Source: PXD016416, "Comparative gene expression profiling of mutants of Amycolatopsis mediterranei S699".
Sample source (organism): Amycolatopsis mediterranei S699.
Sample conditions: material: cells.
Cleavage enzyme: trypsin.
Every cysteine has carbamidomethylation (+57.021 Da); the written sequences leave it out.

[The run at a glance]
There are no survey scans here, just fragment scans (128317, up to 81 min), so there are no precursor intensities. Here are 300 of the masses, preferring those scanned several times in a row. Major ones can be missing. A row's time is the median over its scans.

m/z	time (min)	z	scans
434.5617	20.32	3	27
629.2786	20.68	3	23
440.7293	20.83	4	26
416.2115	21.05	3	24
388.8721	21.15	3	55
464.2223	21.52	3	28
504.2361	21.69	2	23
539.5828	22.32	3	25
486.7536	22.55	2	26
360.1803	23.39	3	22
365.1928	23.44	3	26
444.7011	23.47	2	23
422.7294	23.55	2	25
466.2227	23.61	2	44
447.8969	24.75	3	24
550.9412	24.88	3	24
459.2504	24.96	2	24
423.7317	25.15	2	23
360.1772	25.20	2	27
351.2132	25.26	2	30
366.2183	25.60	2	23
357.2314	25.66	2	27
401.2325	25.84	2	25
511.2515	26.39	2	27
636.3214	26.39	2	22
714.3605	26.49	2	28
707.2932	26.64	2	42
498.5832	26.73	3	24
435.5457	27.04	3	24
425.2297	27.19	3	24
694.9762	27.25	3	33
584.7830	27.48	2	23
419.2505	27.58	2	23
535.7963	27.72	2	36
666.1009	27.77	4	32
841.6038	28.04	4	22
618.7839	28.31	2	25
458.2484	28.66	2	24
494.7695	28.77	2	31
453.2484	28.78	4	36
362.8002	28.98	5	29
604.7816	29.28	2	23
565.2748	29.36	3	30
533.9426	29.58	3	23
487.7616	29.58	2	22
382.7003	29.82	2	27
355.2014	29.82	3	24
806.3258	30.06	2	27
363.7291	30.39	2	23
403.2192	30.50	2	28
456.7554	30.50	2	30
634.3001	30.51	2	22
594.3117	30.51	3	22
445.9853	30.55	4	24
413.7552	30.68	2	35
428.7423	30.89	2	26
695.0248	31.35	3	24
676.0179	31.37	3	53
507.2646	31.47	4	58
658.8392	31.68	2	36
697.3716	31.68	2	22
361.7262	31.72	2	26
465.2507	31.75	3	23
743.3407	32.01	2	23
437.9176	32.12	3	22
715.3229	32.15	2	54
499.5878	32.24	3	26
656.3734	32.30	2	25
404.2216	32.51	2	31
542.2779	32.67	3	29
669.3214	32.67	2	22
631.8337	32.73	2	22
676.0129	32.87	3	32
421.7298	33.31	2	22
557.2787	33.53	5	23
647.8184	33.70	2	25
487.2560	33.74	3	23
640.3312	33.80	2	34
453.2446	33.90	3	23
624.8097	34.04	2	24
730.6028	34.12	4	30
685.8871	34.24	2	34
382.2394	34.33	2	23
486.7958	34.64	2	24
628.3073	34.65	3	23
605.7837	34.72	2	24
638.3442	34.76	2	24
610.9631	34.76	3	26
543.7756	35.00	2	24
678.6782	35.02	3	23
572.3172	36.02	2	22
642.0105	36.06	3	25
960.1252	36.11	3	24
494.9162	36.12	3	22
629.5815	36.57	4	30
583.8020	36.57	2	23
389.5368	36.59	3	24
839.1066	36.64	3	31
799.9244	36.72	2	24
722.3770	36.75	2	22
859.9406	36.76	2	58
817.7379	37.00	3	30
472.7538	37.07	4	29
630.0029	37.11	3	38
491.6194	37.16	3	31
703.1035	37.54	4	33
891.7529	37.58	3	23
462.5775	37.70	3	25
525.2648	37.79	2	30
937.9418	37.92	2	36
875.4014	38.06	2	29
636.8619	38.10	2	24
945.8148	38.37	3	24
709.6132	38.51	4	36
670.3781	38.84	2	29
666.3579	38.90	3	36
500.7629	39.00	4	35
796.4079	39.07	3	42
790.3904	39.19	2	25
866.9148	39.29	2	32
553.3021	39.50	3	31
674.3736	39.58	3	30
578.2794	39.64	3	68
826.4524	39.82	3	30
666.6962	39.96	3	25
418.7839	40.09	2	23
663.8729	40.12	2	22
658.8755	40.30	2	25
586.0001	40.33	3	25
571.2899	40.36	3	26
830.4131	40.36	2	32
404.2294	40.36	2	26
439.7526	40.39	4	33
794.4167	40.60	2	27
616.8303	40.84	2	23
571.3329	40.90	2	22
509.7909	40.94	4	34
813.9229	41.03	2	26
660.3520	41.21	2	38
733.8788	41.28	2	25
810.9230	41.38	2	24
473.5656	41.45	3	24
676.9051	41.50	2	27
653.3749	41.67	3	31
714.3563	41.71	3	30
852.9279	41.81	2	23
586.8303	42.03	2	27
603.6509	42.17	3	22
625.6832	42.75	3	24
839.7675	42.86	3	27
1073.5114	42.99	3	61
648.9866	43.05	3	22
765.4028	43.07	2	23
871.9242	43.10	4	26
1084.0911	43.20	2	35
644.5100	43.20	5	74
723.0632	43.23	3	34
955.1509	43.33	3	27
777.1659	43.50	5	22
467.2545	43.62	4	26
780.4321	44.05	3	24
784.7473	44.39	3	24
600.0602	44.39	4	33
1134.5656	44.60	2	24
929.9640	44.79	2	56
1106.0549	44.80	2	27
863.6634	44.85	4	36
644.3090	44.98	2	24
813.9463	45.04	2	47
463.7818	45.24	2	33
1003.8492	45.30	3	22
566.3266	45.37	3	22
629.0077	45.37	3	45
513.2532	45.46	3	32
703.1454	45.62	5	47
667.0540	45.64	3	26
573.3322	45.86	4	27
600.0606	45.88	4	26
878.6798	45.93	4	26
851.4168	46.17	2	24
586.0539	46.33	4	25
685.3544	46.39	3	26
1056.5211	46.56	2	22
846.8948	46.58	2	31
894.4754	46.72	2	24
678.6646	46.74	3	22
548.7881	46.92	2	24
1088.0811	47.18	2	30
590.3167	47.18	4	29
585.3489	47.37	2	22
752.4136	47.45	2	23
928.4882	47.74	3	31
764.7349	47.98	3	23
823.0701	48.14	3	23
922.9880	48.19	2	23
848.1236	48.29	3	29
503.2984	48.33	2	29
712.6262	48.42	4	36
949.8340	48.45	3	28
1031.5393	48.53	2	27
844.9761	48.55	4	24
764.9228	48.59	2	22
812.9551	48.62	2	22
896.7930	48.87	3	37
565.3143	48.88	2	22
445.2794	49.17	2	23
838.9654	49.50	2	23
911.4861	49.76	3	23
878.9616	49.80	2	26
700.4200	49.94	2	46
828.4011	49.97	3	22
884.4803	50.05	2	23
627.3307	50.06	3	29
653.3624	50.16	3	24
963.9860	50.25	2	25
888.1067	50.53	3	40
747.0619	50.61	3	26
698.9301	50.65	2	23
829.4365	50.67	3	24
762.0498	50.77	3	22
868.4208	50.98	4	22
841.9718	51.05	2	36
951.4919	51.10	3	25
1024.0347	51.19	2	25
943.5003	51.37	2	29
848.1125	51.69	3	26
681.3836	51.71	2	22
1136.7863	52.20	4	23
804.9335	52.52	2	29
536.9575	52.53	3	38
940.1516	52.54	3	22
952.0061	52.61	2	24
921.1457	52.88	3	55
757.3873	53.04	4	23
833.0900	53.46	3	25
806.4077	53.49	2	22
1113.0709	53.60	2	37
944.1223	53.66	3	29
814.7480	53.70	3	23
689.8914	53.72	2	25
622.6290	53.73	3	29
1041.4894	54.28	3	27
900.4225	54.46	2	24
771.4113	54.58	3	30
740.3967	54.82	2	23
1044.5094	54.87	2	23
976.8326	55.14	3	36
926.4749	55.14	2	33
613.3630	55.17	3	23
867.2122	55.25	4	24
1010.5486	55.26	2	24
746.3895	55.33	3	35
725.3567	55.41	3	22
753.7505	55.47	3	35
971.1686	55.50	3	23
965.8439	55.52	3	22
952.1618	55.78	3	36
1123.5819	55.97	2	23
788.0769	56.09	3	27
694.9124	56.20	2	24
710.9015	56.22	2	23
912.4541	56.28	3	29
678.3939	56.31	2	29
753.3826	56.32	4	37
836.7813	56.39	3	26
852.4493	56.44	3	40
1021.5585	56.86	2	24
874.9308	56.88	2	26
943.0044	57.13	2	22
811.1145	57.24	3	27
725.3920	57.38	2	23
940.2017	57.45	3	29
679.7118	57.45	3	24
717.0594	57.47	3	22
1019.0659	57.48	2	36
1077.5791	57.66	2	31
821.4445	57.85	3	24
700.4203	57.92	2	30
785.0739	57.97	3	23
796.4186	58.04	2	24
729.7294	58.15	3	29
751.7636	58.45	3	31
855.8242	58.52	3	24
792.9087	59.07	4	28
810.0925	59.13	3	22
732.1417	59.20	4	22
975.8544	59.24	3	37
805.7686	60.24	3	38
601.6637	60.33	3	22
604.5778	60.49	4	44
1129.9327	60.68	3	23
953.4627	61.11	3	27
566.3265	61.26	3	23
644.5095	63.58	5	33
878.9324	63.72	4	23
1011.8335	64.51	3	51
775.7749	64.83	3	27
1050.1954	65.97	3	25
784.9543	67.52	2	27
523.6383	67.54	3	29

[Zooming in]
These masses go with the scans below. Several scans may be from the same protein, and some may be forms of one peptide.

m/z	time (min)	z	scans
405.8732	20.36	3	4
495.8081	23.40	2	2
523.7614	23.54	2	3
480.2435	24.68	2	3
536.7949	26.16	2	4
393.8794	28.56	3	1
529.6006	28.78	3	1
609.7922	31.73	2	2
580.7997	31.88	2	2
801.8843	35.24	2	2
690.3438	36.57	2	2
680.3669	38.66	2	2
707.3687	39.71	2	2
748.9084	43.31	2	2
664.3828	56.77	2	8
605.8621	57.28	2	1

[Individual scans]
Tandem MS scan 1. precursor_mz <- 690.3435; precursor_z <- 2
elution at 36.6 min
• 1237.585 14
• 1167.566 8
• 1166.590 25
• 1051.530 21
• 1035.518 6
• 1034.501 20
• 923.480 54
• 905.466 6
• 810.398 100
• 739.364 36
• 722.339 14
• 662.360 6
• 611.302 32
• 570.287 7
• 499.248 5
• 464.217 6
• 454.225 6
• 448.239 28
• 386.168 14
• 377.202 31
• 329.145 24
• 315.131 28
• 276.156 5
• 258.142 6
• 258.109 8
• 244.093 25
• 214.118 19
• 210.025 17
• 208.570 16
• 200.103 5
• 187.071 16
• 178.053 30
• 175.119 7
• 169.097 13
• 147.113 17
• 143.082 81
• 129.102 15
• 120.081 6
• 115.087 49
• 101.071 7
Peptide call: AAADQLAQYATEK (confidence 99%)
Fragment assignments: 147.11 is y1; 276.16 is y2; 377.20 is y3; 448.24 is y4; 611.30 is y5; 739.36 is y6; 810.40 is y7; 923.48 is y8; 1051.53 is y9; 143.08 is b2; 214.12 is b3; 329.15 is b4; 570.29 is b6; 129.10 is y1-H2O; 258.14 is y2-H2O; 722.34 is y6-NH3; 905.47 is y8-H2O; 115.09 is a2; 187.07 is int(AD); 200.10 is int(AQ); 244.09 is int(DQ); 258.11 is int(AAD); 315.13 is int(ADQ); 386.17 is int(AADQ); 101.07 is immonium Q

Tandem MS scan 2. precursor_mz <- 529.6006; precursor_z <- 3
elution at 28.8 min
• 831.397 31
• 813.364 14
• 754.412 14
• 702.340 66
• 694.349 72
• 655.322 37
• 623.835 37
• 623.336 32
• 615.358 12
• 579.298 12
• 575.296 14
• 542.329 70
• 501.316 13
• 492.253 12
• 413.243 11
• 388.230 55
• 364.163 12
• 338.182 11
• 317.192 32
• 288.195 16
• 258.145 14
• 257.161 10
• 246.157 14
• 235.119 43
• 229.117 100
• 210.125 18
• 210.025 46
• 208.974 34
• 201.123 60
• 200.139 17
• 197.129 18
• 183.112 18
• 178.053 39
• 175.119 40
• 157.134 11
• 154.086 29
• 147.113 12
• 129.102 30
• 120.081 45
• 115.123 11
Peptide call: AQTERDEAANLAAAR (confidence 99%)
Fragment assignments: 175.12 is y1; 246.16 is y2; 317.19 is y3; 388.23 is y4; 501.32 is y5; 615.36 is y6; 579.30 is y11++; 694.35 is y13++; 492.25 is y10-H2O++

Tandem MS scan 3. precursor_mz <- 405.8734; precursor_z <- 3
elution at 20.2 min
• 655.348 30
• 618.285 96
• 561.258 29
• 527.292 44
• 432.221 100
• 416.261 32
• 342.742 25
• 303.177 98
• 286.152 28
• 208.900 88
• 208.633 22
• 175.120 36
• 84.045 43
Peptide call: LREQAGEEQR (confidence 99%)
Fragment assignments: 175.12 is y1; 303.18 is y2; 432.22 is y3; 561.26 is y4; 618.29 is y5; 527.29 is b4; 655.35 is b6; 286.15 is y2-NH3; 84.05 is immonium E-H2O

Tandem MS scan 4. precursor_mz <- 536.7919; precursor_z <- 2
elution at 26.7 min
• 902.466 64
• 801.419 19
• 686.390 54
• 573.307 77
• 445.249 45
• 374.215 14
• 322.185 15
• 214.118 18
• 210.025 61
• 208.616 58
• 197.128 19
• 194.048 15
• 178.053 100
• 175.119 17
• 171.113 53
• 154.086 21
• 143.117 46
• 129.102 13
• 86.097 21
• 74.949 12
Peptide call: VATDLQAAQR (confidence 99%)
Fragment assignments: 175.12 is y1; 374.22 is y3; 445.25 is y4; 573.31 is y5; 686.39 is y6; 801.42 is y7; 902.47 is y8; 171.11 is b2; 143.12 is a2; 86.10 is immonium L/I

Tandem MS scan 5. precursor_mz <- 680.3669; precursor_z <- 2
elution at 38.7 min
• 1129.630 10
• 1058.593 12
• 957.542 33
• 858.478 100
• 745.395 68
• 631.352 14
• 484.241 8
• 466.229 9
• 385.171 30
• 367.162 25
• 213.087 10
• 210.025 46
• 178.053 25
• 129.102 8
Peptide call: ETATVLNSLNAAR (confidence 99%)
Fragment assignments: 631.35 is y6; 745.40 is y7; 858.48 is y8; 957.54 is y9; 1058.59 is y10; 1129.63 is y11; 213.09 is b2-H2O; 385.17 is b4-H2O; 484.24 is b5-H2O

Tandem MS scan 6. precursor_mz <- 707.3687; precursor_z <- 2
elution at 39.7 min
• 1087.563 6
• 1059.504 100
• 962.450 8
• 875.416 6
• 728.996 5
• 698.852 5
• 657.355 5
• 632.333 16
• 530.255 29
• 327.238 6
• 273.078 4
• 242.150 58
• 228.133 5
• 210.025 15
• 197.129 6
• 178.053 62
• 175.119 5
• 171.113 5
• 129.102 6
Peptide call: AGLLPSGADVAEASR (confidence 90%)
Fragment assignments: 175.12 is y1; 632.33 is y6; 875.42 is y9; 962.45 is y10; 1059.50 is y11; 530.26 is y11++; 242.15 is b3; 698.85 is precursor-NH3++; 171.11 is int(GL)

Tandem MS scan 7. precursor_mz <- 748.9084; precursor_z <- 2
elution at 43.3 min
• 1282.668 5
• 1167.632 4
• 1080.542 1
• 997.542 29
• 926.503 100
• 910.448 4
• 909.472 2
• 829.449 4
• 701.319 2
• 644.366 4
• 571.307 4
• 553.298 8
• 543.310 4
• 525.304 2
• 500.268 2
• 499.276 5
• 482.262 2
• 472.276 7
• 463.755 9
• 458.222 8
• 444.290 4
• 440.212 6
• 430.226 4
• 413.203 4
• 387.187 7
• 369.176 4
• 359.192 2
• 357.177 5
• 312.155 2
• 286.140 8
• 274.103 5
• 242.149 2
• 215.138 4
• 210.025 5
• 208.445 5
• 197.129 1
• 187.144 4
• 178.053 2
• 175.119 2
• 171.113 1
Peptide call: LTDGLAPGQAEVVAR (confidence 99%)
Fragment assignments: 175.12 is y1; 444.29 is y4; 644.37 is y6; 829.45 is y8; 926.50 is y9; 463.76 is y9++; 997.54 is y10; 499.28 is y10++; 1167.63 is y12; 1282.67 is y13; 215.14 is b2; 387.19 is b4; 500.27 is b5; 571.31 is b6; 909.47 is y9-NH3; 197.13 is b2-H2O; 312.16 is b3-H2O; 369.18 is b4-H2O; 482.26 is b5-H2O; 553.30 is b6-H2O; 187.14 is a2; 359.19 is a4; 472.28 is a5; 543.31 is a6; 171.11 is int(GL); 242.15 is int(GLA); 274.10 is int(TDG); 286.14 is int(DGL); 357.18 is int(DGLA)

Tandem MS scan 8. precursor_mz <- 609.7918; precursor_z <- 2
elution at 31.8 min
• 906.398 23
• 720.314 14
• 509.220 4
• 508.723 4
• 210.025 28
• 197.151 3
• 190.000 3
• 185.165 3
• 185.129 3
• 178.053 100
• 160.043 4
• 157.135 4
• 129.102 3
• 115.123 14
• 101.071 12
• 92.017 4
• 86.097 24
Peptide call: IAQWSEEAER (confidence 90%)
Fragment assignments: 720.31 is y6; 906.40 is y7; 185.13 is b2; 508.72 is y8-H2O++; 509.22 is y8-NH3++; 157.14 is a2; 86.10 is immonium L/I; 101.07 is immonium Q

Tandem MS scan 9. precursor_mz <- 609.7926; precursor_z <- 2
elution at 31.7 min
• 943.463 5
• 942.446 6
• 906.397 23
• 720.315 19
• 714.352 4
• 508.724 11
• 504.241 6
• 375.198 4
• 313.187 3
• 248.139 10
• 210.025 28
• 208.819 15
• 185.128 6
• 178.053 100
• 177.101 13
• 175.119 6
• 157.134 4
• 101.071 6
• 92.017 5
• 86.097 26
The same precursor as scan 8 and at about the same time. Recurring here: that scan's b2, y6 and y7.
Peptide call: IAQWSEEAER (confidence 99%)
Fragment assignments: 175.12 is y1; 375.20 is y3; 504.24 is y4; 720.32 is y6; 906.40 is y7; 185.13 is b2; 313.19 is b3; 508.72 is y8-H2O++; 157.13 is a2; 86.10 is immonium L/I; 101.07 is immonium Q

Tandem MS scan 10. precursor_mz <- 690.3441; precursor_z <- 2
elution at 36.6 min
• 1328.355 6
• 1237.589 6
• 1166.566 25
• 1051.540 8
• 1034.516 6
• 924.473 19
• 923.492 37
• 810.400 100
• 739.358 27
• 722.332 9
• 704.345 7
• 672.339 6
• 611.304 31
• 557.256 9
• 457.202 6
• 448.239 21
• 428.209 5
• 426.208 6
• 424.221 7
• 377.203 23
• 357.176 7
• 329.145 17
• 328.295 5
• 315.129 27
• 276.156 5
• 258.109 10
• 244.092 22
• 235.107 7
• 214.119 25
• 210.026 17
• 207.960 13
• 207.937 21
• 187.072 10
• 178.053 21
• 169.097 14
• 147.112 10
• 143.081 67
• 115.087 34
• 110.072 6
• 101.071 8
Same precursor as scan 1 and at about the same time. The peaks in common include scan 1's y2, y3, y4, y5, y6, y7, y8 and y9.
Peptide call: AAADQLAQYATEK (confidence 99%)
Fragment assignments: 147.11 is y1; 276.16 is y2; 377.20 is y3; 448.24 is y4; 611.30 is y5; 739.36 is y6; 810.40 is y7; 923.49 is y8; 1051.54 is y9; 1166.57 is y10; 1237.59 is y11; 143.08 is b2; 214.12 is b3; 329.15 is b4; 457.20 is b5; 722.33 is y6-NH3; 1034.52 is y9-NH3; 115.09 is a2; 187.07 is int(AD); 235.11 is int(YA); 244.09 is int(DQ); 258.11 is int(AAD); 315.13 is int(ADQ); 357.18 is int(DQL); 101.07 is immonium Q

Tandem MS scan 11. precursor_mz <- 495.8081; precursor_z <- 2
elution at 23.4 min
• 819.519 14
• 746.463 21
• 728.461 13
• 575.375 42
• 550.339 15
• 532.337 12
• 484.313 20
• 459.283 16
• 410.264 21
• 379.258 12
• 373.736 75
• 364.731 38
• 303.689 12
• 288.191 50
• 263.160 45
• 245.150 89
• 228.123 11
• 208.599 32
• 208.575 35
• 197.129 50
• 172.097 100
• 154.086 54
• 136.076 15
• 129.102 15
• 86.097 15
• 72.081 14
Peptide call: none found

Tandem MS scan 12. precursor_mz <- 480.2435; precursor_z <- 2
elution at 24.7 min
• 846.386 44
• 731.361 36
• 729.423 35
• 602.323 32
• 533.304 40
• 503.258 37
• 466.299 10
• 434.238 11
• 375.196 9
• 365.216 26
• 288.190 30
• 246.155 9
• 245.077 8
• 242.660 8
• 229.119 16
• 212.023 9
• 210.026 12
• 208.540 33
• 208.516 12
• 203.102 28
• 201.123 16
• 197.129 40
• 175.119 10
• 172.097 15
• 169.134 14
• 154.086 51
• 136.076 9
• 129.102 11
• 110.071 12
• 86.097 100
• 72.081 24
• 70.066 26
Peptide call: LDEVQEAR (confidence 99%)
Fragment assignments: 175.12 is y1; 246.16 is y2; 375.20 is y3; 503.26 is y4; 602.32 is y5; 731.36 is y6; 846.39 is y7; 229.12 is b2; 201.12 is a2; 245.08 is int(DE); 72.08 is immonium V; 86.10 is immonium L/I

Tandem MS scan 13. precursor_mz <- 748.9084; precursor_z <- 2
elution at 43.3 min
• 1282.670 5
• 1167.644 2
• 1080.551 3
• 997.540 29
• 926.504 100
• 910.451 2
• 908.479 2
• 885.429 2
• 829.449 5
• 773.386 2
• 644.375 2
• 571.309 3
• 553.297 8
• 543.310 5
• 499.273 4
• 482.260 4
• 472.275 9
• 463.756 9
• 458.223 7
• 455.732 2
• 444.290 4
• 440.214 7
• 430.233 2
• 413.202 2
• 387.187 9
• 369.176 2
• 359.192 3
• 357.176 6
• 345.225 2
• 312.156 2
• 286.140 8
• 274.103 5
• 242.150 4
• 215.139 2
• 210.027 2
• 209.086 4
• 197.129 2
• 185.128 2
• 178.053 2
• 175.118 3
Same precursor as scan 7 and at about the same time. Recurring here: that scan's y6, y8, y9, y9++, y10, y10++, y12 and y13.
Peptide call: LTDGLAPGQAEVVAR (confidence 99%)
Fragment assignments: 175.12 is y1; 345.23 is y3; 444.29 is y4; 644.38 is y6; 829.45 is y8; 926.50 is y9; 463.76 is y9++; 997.54 is y10; 499.27 is y10++; 1167.64 is y12; 1282.67 is y13; 215.14 is b2; 387.19 is b4; 571.31 is b6; 197.13 is b2-H2O; 312.16 is b3-H2O; 369.18 is b4-H2O; 482.26 is b5-H2O; 553.30 is b6-H2O; 359.19 is a4; 543.31 is a6; 185.13 is int(LA); 242.15 is int(GLA); 274.10 is int(TDG); 286.14 is int(DGL); 357.18 is int(DGLA)

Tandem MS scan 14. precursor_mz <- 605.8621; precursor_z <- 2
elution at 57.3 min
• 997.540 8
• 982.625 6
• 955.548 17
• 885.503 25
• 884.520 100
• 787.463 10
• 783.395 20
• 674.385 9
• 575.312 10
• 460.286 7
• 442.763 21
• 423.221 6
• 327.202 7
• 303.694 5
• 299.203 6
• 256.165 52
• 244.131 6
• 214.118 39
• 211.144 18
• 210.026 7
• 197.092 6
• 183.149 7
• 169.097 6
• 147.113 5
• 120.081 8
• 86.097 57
Peptide call: AALAPLVDAITR (confidence 99%)
Fragment assignments: 460.29 is y4; 575.31 is y5; 674.39 is y6; 787.46 is y7; 884.52 is y8; 442.76 is y8++; 955.55 is y9; 256.17 is b3; 327.20 is b4; 169.10 is int(AP); 183.15 is int(PL-CO); 211.14 is int(PL); 86.10 is immonium L/I

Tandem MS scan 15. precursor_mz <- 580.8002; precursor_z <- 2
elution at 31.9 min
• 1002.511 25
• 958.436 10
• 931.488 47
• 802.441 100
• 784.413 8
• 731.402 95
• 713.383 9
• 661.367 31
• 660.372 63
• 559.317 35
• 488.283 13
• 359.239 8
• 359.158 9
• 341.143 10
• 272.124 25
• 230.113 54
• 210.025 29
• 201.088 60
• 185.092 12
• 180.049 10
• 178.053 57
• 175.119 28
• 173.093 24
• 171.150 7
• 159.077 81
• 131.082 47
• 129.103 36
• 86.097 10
Peptide call: SAAEAATAELAR (confidence 99%)
Fragment assignments: 175.12 is y1; 359.24 is y3; 488.28 is y4; 559.32 is y5; 660.37 is y6; 731.40 is y7; 802.44 is y8; 931.49 is y9; 1002.51 is y10; 159.08 is b2; 230.11 is b3; 359.16 is b4; 713.38 is y7-H2O; 341.14 is b4-H2O; 131.08 is a2; 173.09 is int(AT); 201.09 is int(AE); 272.12 is int(AAE); 86.10 is immonium L/I

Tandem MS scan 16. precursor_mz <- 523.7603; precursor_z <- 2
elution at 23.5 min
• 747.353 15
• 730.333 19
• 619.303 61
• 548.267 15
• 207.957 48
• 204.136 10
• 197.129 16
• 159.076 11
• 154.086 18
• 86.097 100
Peptide call: ADLQASDAAGK (confidence 90%)
Fragment assignments: 204.14 is y2; 548.27 is y6; 619.30 is y7; 747.35 is y8; 730.33 is y8-NH3; 159.08 is a2; 86.10 is immonium L/I

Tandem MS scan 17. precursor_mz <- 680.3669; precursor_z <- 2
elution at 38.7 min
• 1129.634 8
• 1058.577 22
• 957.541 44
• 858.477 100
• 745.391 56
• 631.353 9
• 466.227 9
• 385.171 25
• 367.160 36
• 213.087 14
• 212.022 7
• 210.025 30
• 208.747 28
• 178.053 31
Same precursor as scan 5 and at about the same time. Shared peaks include that scan's y6, y7, y8, y9, y10 and y11.
Peptide call: ETATVLNSLNAAR (confidence 99%)
Fragment assignments: 631.35 is y6; 745.39 is y7; 858.48 is y8; 957.54 is y9; 1058.58 is y10; 1129.63 is y11; 213.09 is b2-H2O; 385.17 is b4-H2O

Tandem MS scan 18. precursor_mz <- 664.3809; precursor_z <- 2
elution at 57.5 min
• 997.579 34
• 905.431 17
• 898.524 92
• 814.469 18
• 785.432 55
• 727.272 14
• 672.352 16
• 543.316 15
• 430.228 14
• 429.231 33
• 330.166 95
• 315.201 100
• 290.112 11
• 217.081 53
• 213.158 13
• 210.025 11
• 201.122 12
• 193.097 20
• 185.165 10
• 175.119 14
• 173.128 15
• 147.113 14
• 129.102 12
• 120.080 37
Peptide call: no confident match

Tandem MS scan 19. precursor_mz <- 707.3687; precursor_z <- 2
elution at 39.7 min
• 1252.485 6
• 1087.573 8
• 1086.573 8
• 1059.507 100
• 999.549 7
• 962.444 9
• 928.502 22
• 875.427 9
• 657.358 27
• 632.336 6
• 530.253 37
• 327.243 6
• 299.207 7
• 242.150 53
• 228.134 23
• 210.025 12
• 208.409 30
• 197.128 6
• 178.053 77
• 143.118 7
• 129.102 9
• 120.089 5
The same precursor as scan 6 and at about the same time. The peaks in common include scan 6's b3, y6, y9, y10, y11 and y11++.
Peptide call: AGLLPSGADVAEASR (confidence 90%)
Fragment assignments: 632.34 is y6; 875.43 is y9; 962.44 is y10; 1059.51 is y11; 530.25 is y11++; 242.15 is b3
Likely also present: GLGVSAGTLPQVEGK, charge 2, m/z 706.89; its peaks: 228.13 is b3; 657.36 is y6; 999.55 is y10; 1086.57 is y11

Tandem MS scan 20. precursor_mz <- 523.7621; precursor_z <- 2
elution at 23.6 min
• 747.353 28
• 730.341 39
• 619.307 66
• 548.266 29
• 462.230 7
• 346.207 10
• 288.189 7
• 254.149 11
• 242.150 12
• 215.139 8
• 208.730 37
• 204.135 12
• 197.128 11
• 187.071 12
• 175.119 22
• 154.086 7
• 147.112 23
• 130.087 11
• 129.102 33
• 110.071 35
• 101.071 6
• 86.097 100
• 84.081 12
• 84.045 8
The same precursor as scan 16 and at about the same time. Shared peaks include scan 16's y2, y6, y7 and y8.
Peptide call: ADLQASDAAGK (confidence 99%)
Fragment assignments: 147.11 is y1; 204.14 is y2; 346.21 is y4; 548.27 is y6; 619.31 is y7; 747.35 is y8; 187.07 is b2; 129.10 is y1-H2O; 130.09 is y1-NH3; 730.34 is y8-NH3; 242.15 is int(LQ); 84.05 is immonium Q-NH3; 84.08 is immonium K-NH3; 86.10 is immonium L/I; 101.07 is immonium Q

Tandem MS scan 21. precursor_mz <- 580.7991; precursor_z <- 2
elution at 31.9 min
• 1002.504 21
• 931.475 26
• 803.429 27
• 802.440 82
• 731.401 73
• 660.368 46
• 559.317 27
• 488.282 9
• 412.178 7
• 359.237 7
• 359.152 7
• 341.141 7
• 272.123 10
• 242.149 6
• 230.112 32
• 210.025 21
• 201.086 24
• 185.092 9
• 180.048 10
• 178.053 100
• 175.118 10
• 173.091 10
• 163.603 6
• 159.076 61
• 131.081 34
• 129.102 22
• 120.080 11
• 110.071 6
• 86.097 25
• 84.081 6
Same precursor as scan 15 and at about the same time. Recurring here: that scan's y3, y4, y5, y6, y7, y8, y9 and y10.
Peptide call: SAAEAATAELAR (confidence 99%)
Fragment assignments: 175.12 is y1; 359.24 is y3; 488.28 is y4; 559.32 is y5; 660.37 is y6; 731.40 is y7; 802.44 is y8; 931.48 is y9; 1002.50 is y10; 159.08 is b2; 230.11 is b3; 359.15 is b4; 341.14 is b4-H2O; 412.18 is b5-H2O; 131.08 is a2; 173.09 is int(AT); 201.09 is int(AE); 272.12 is int(AAE); 86.10 is immonium L/I

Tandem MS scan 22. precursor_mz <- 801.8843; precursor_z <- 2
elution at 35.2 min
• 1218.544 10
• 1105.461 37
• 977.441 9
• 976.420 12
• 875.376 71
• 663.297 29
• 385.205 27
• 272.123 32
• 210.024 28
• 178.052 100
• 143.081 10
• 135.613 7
Peptide call: AAELLETPDGSDASAR (confidence 90%)
Fragment assignments: 663.30 is y7; 875.38 is y9; 976.42 is y10; 1105.46 is y11; 1218.54 is y12; 143.08 is b2; 272.12 is b3; 385.21 is b4

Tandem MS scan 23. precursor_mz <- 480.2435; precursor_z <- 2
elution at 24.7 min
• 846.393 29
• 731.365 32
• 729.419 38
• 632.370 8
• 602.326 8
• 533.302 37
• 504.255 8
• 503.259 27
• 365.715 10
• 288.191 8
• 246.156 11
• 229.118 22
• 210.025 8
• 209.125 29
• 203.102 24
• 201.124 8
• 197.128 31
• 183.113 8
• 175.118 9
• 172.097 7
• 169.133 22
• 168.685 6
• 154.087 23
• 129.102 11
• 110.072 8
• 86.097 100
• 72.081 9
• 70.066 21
The same precursor as scan 12 and at about the same time. Recurring here: scan 12's b2, y1, y2, y4, y5, y6 and y7.
Peptide call: LDEVQEAR (confidence 99%)
Fragment assignments: 175.12 is y1; 246.16 is y2; 503.26 is y4; 602.33 is y5; 731.37 is y6; 846.39 is y7; 229.12 is b2; 201.12 is a2; 72.08 is immonium V; 86.10 is immonium L/I

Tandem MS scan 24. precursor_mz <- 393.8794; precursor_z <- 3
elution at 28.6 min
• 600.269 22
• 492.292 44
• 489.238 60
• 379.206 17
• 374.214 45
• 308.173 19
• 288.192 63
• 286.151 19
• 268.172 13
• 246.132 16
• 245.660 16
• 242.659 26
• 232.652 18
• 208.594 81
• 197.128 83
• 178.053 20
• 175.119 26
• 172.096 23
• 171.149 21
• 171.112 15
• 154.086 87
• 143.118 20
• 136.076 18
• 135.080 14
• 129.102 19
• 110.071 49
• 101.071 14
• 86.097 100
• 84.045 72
Peptide call: GLHALAQDAQR (confidence 99%)
Fragment assignments: 175.12 is y1; 374.21 is y3; 489.24 is y4; 171.11 is b2; 308.17 is b3; 379.21 is b4; 492.29 is b5; 286.15 is y2-NH3; 600.27 is y5-NH3; 143.12 is a2; 84.05 is immonium Q-NH3; 86.10 is immonium L/I; 101.07 is immonium Q; 110.07 is immonium H

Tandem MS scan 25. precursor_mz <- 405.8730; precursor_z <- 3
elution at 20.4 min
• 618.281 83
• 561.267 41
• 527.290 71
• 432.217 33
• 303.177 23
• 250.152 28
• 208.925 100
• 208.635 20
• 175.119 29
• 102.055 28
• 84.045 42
The same precursor as scan 3 and at about the same time. Shared peaks include scan 3's b4, y1, y2, y3, y4 and y5.
Peptide call: LREQAGEEQR (confidence 99%)
Fragment assignments: 175.12 is y1; 303.18 is y2; 432.22 is y3; 561.27 is y4; 618.28 is y5; 527.29 is b4; 84.05 is immonium E-H2O; 102.06 is immonium E

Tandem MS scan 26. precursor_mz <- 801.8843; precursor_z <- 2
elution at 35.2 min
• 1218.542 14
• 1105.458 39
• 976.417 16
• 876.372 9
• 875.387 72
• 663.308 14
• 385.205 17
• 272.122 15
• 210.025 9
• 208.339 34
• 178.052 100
Same precursor as scan 22 and at about the same time. Recurring here: that scan's b3, b4, y7, y9, y10, y11 and y12.
Peptide call: AAELLETPDGSDASAR (confidence 90%)
Fragment assignments: 663.31 is y7; 875.39 is y9; 976.42 is y10; 1105.46 is y11; 1218.54 is y12; 272.12 is b3; 385.21 is b4

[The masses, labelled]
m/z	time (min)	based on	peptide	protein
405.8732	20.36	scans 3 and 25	LREQAGEEQR	Chromosome segregation ATPase (A0A9R0NVD5)
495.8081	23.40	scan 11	unknown	-
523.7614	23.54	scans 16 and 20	ADLQASDAAGK	Chromosome segregation ATPase (A0A9R0NVD5)
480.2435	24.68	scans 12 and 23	LDEVQEAR	Chromosome segregation ATPase (A0A9R0NVD5)
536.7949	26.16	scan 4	VATDLQAAQR	Chromosome segregation ATPase (A0A9R0NVD5)
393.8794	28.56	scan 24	GLHALAQDAQR	Chromosome segregation ATPase (A0A9R0NVD5)
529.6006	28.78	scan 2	AQTERDEAANLAAAR	Chromosome segregation ATPase (A0A9R0NVD5)
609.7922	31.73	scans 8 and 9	IAQWSEEAER	Chromosome segregation ATPase (A0A9R0NVD5)
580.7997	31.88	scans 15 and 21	SAAEAATAELAR	Chromosome segregation ATPase (A0A9R0NVD5)
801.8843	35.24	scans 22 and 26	AAELLETPDGSDASAR	Chromosome segregation ATPase (A0A9R0NVD5)
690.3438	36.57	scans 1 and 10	AAADQLAQYATEK	Chromosome segregation ATPase (A0A9R0NVD5)
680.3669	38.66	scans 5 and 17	ETATVLNSLNAAR	Chromosome segregation ATPase (A0A9R0NVD5)
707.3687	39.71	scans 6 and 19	AGLLPSGADVAEASR	Chromosome segregation ATPase (A0A9R0NVD5)
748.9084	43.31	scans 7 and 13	LTDGLAPGQAEVVAR	MarR family transcriptional regulator (A0A9R0NYM5)
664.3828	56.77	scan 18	unknown	-
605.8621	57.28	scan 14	AALAPLVDAITR	MarR family transcriptional regulator (A0A9R0NYM5)

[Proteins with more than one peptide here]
- Scans 1, 2, 3, 4, 5, 6, 8, 9, 10, 12, 15, 16, 17, 19, 20, 21, 22, 23, 24, 25 and 26: 12 peptides of Chromosome segregation ATPase (RAM_14190, A0A9R0NVD5). These scans cover residues 369-376, 395-407, 440-450, 469-483, 507-521, 525-536, 544-553, 873-882, 890-900, 904-913, 1000-1015 and 1162-1174 of its 1488 residues.
- Scans 7, 13 and 14: 2 peptides of MarR family transcriptional regulator (RAM_22815, A0A9R0NYM5). These scans cover residues 106-132 of its 152 residues.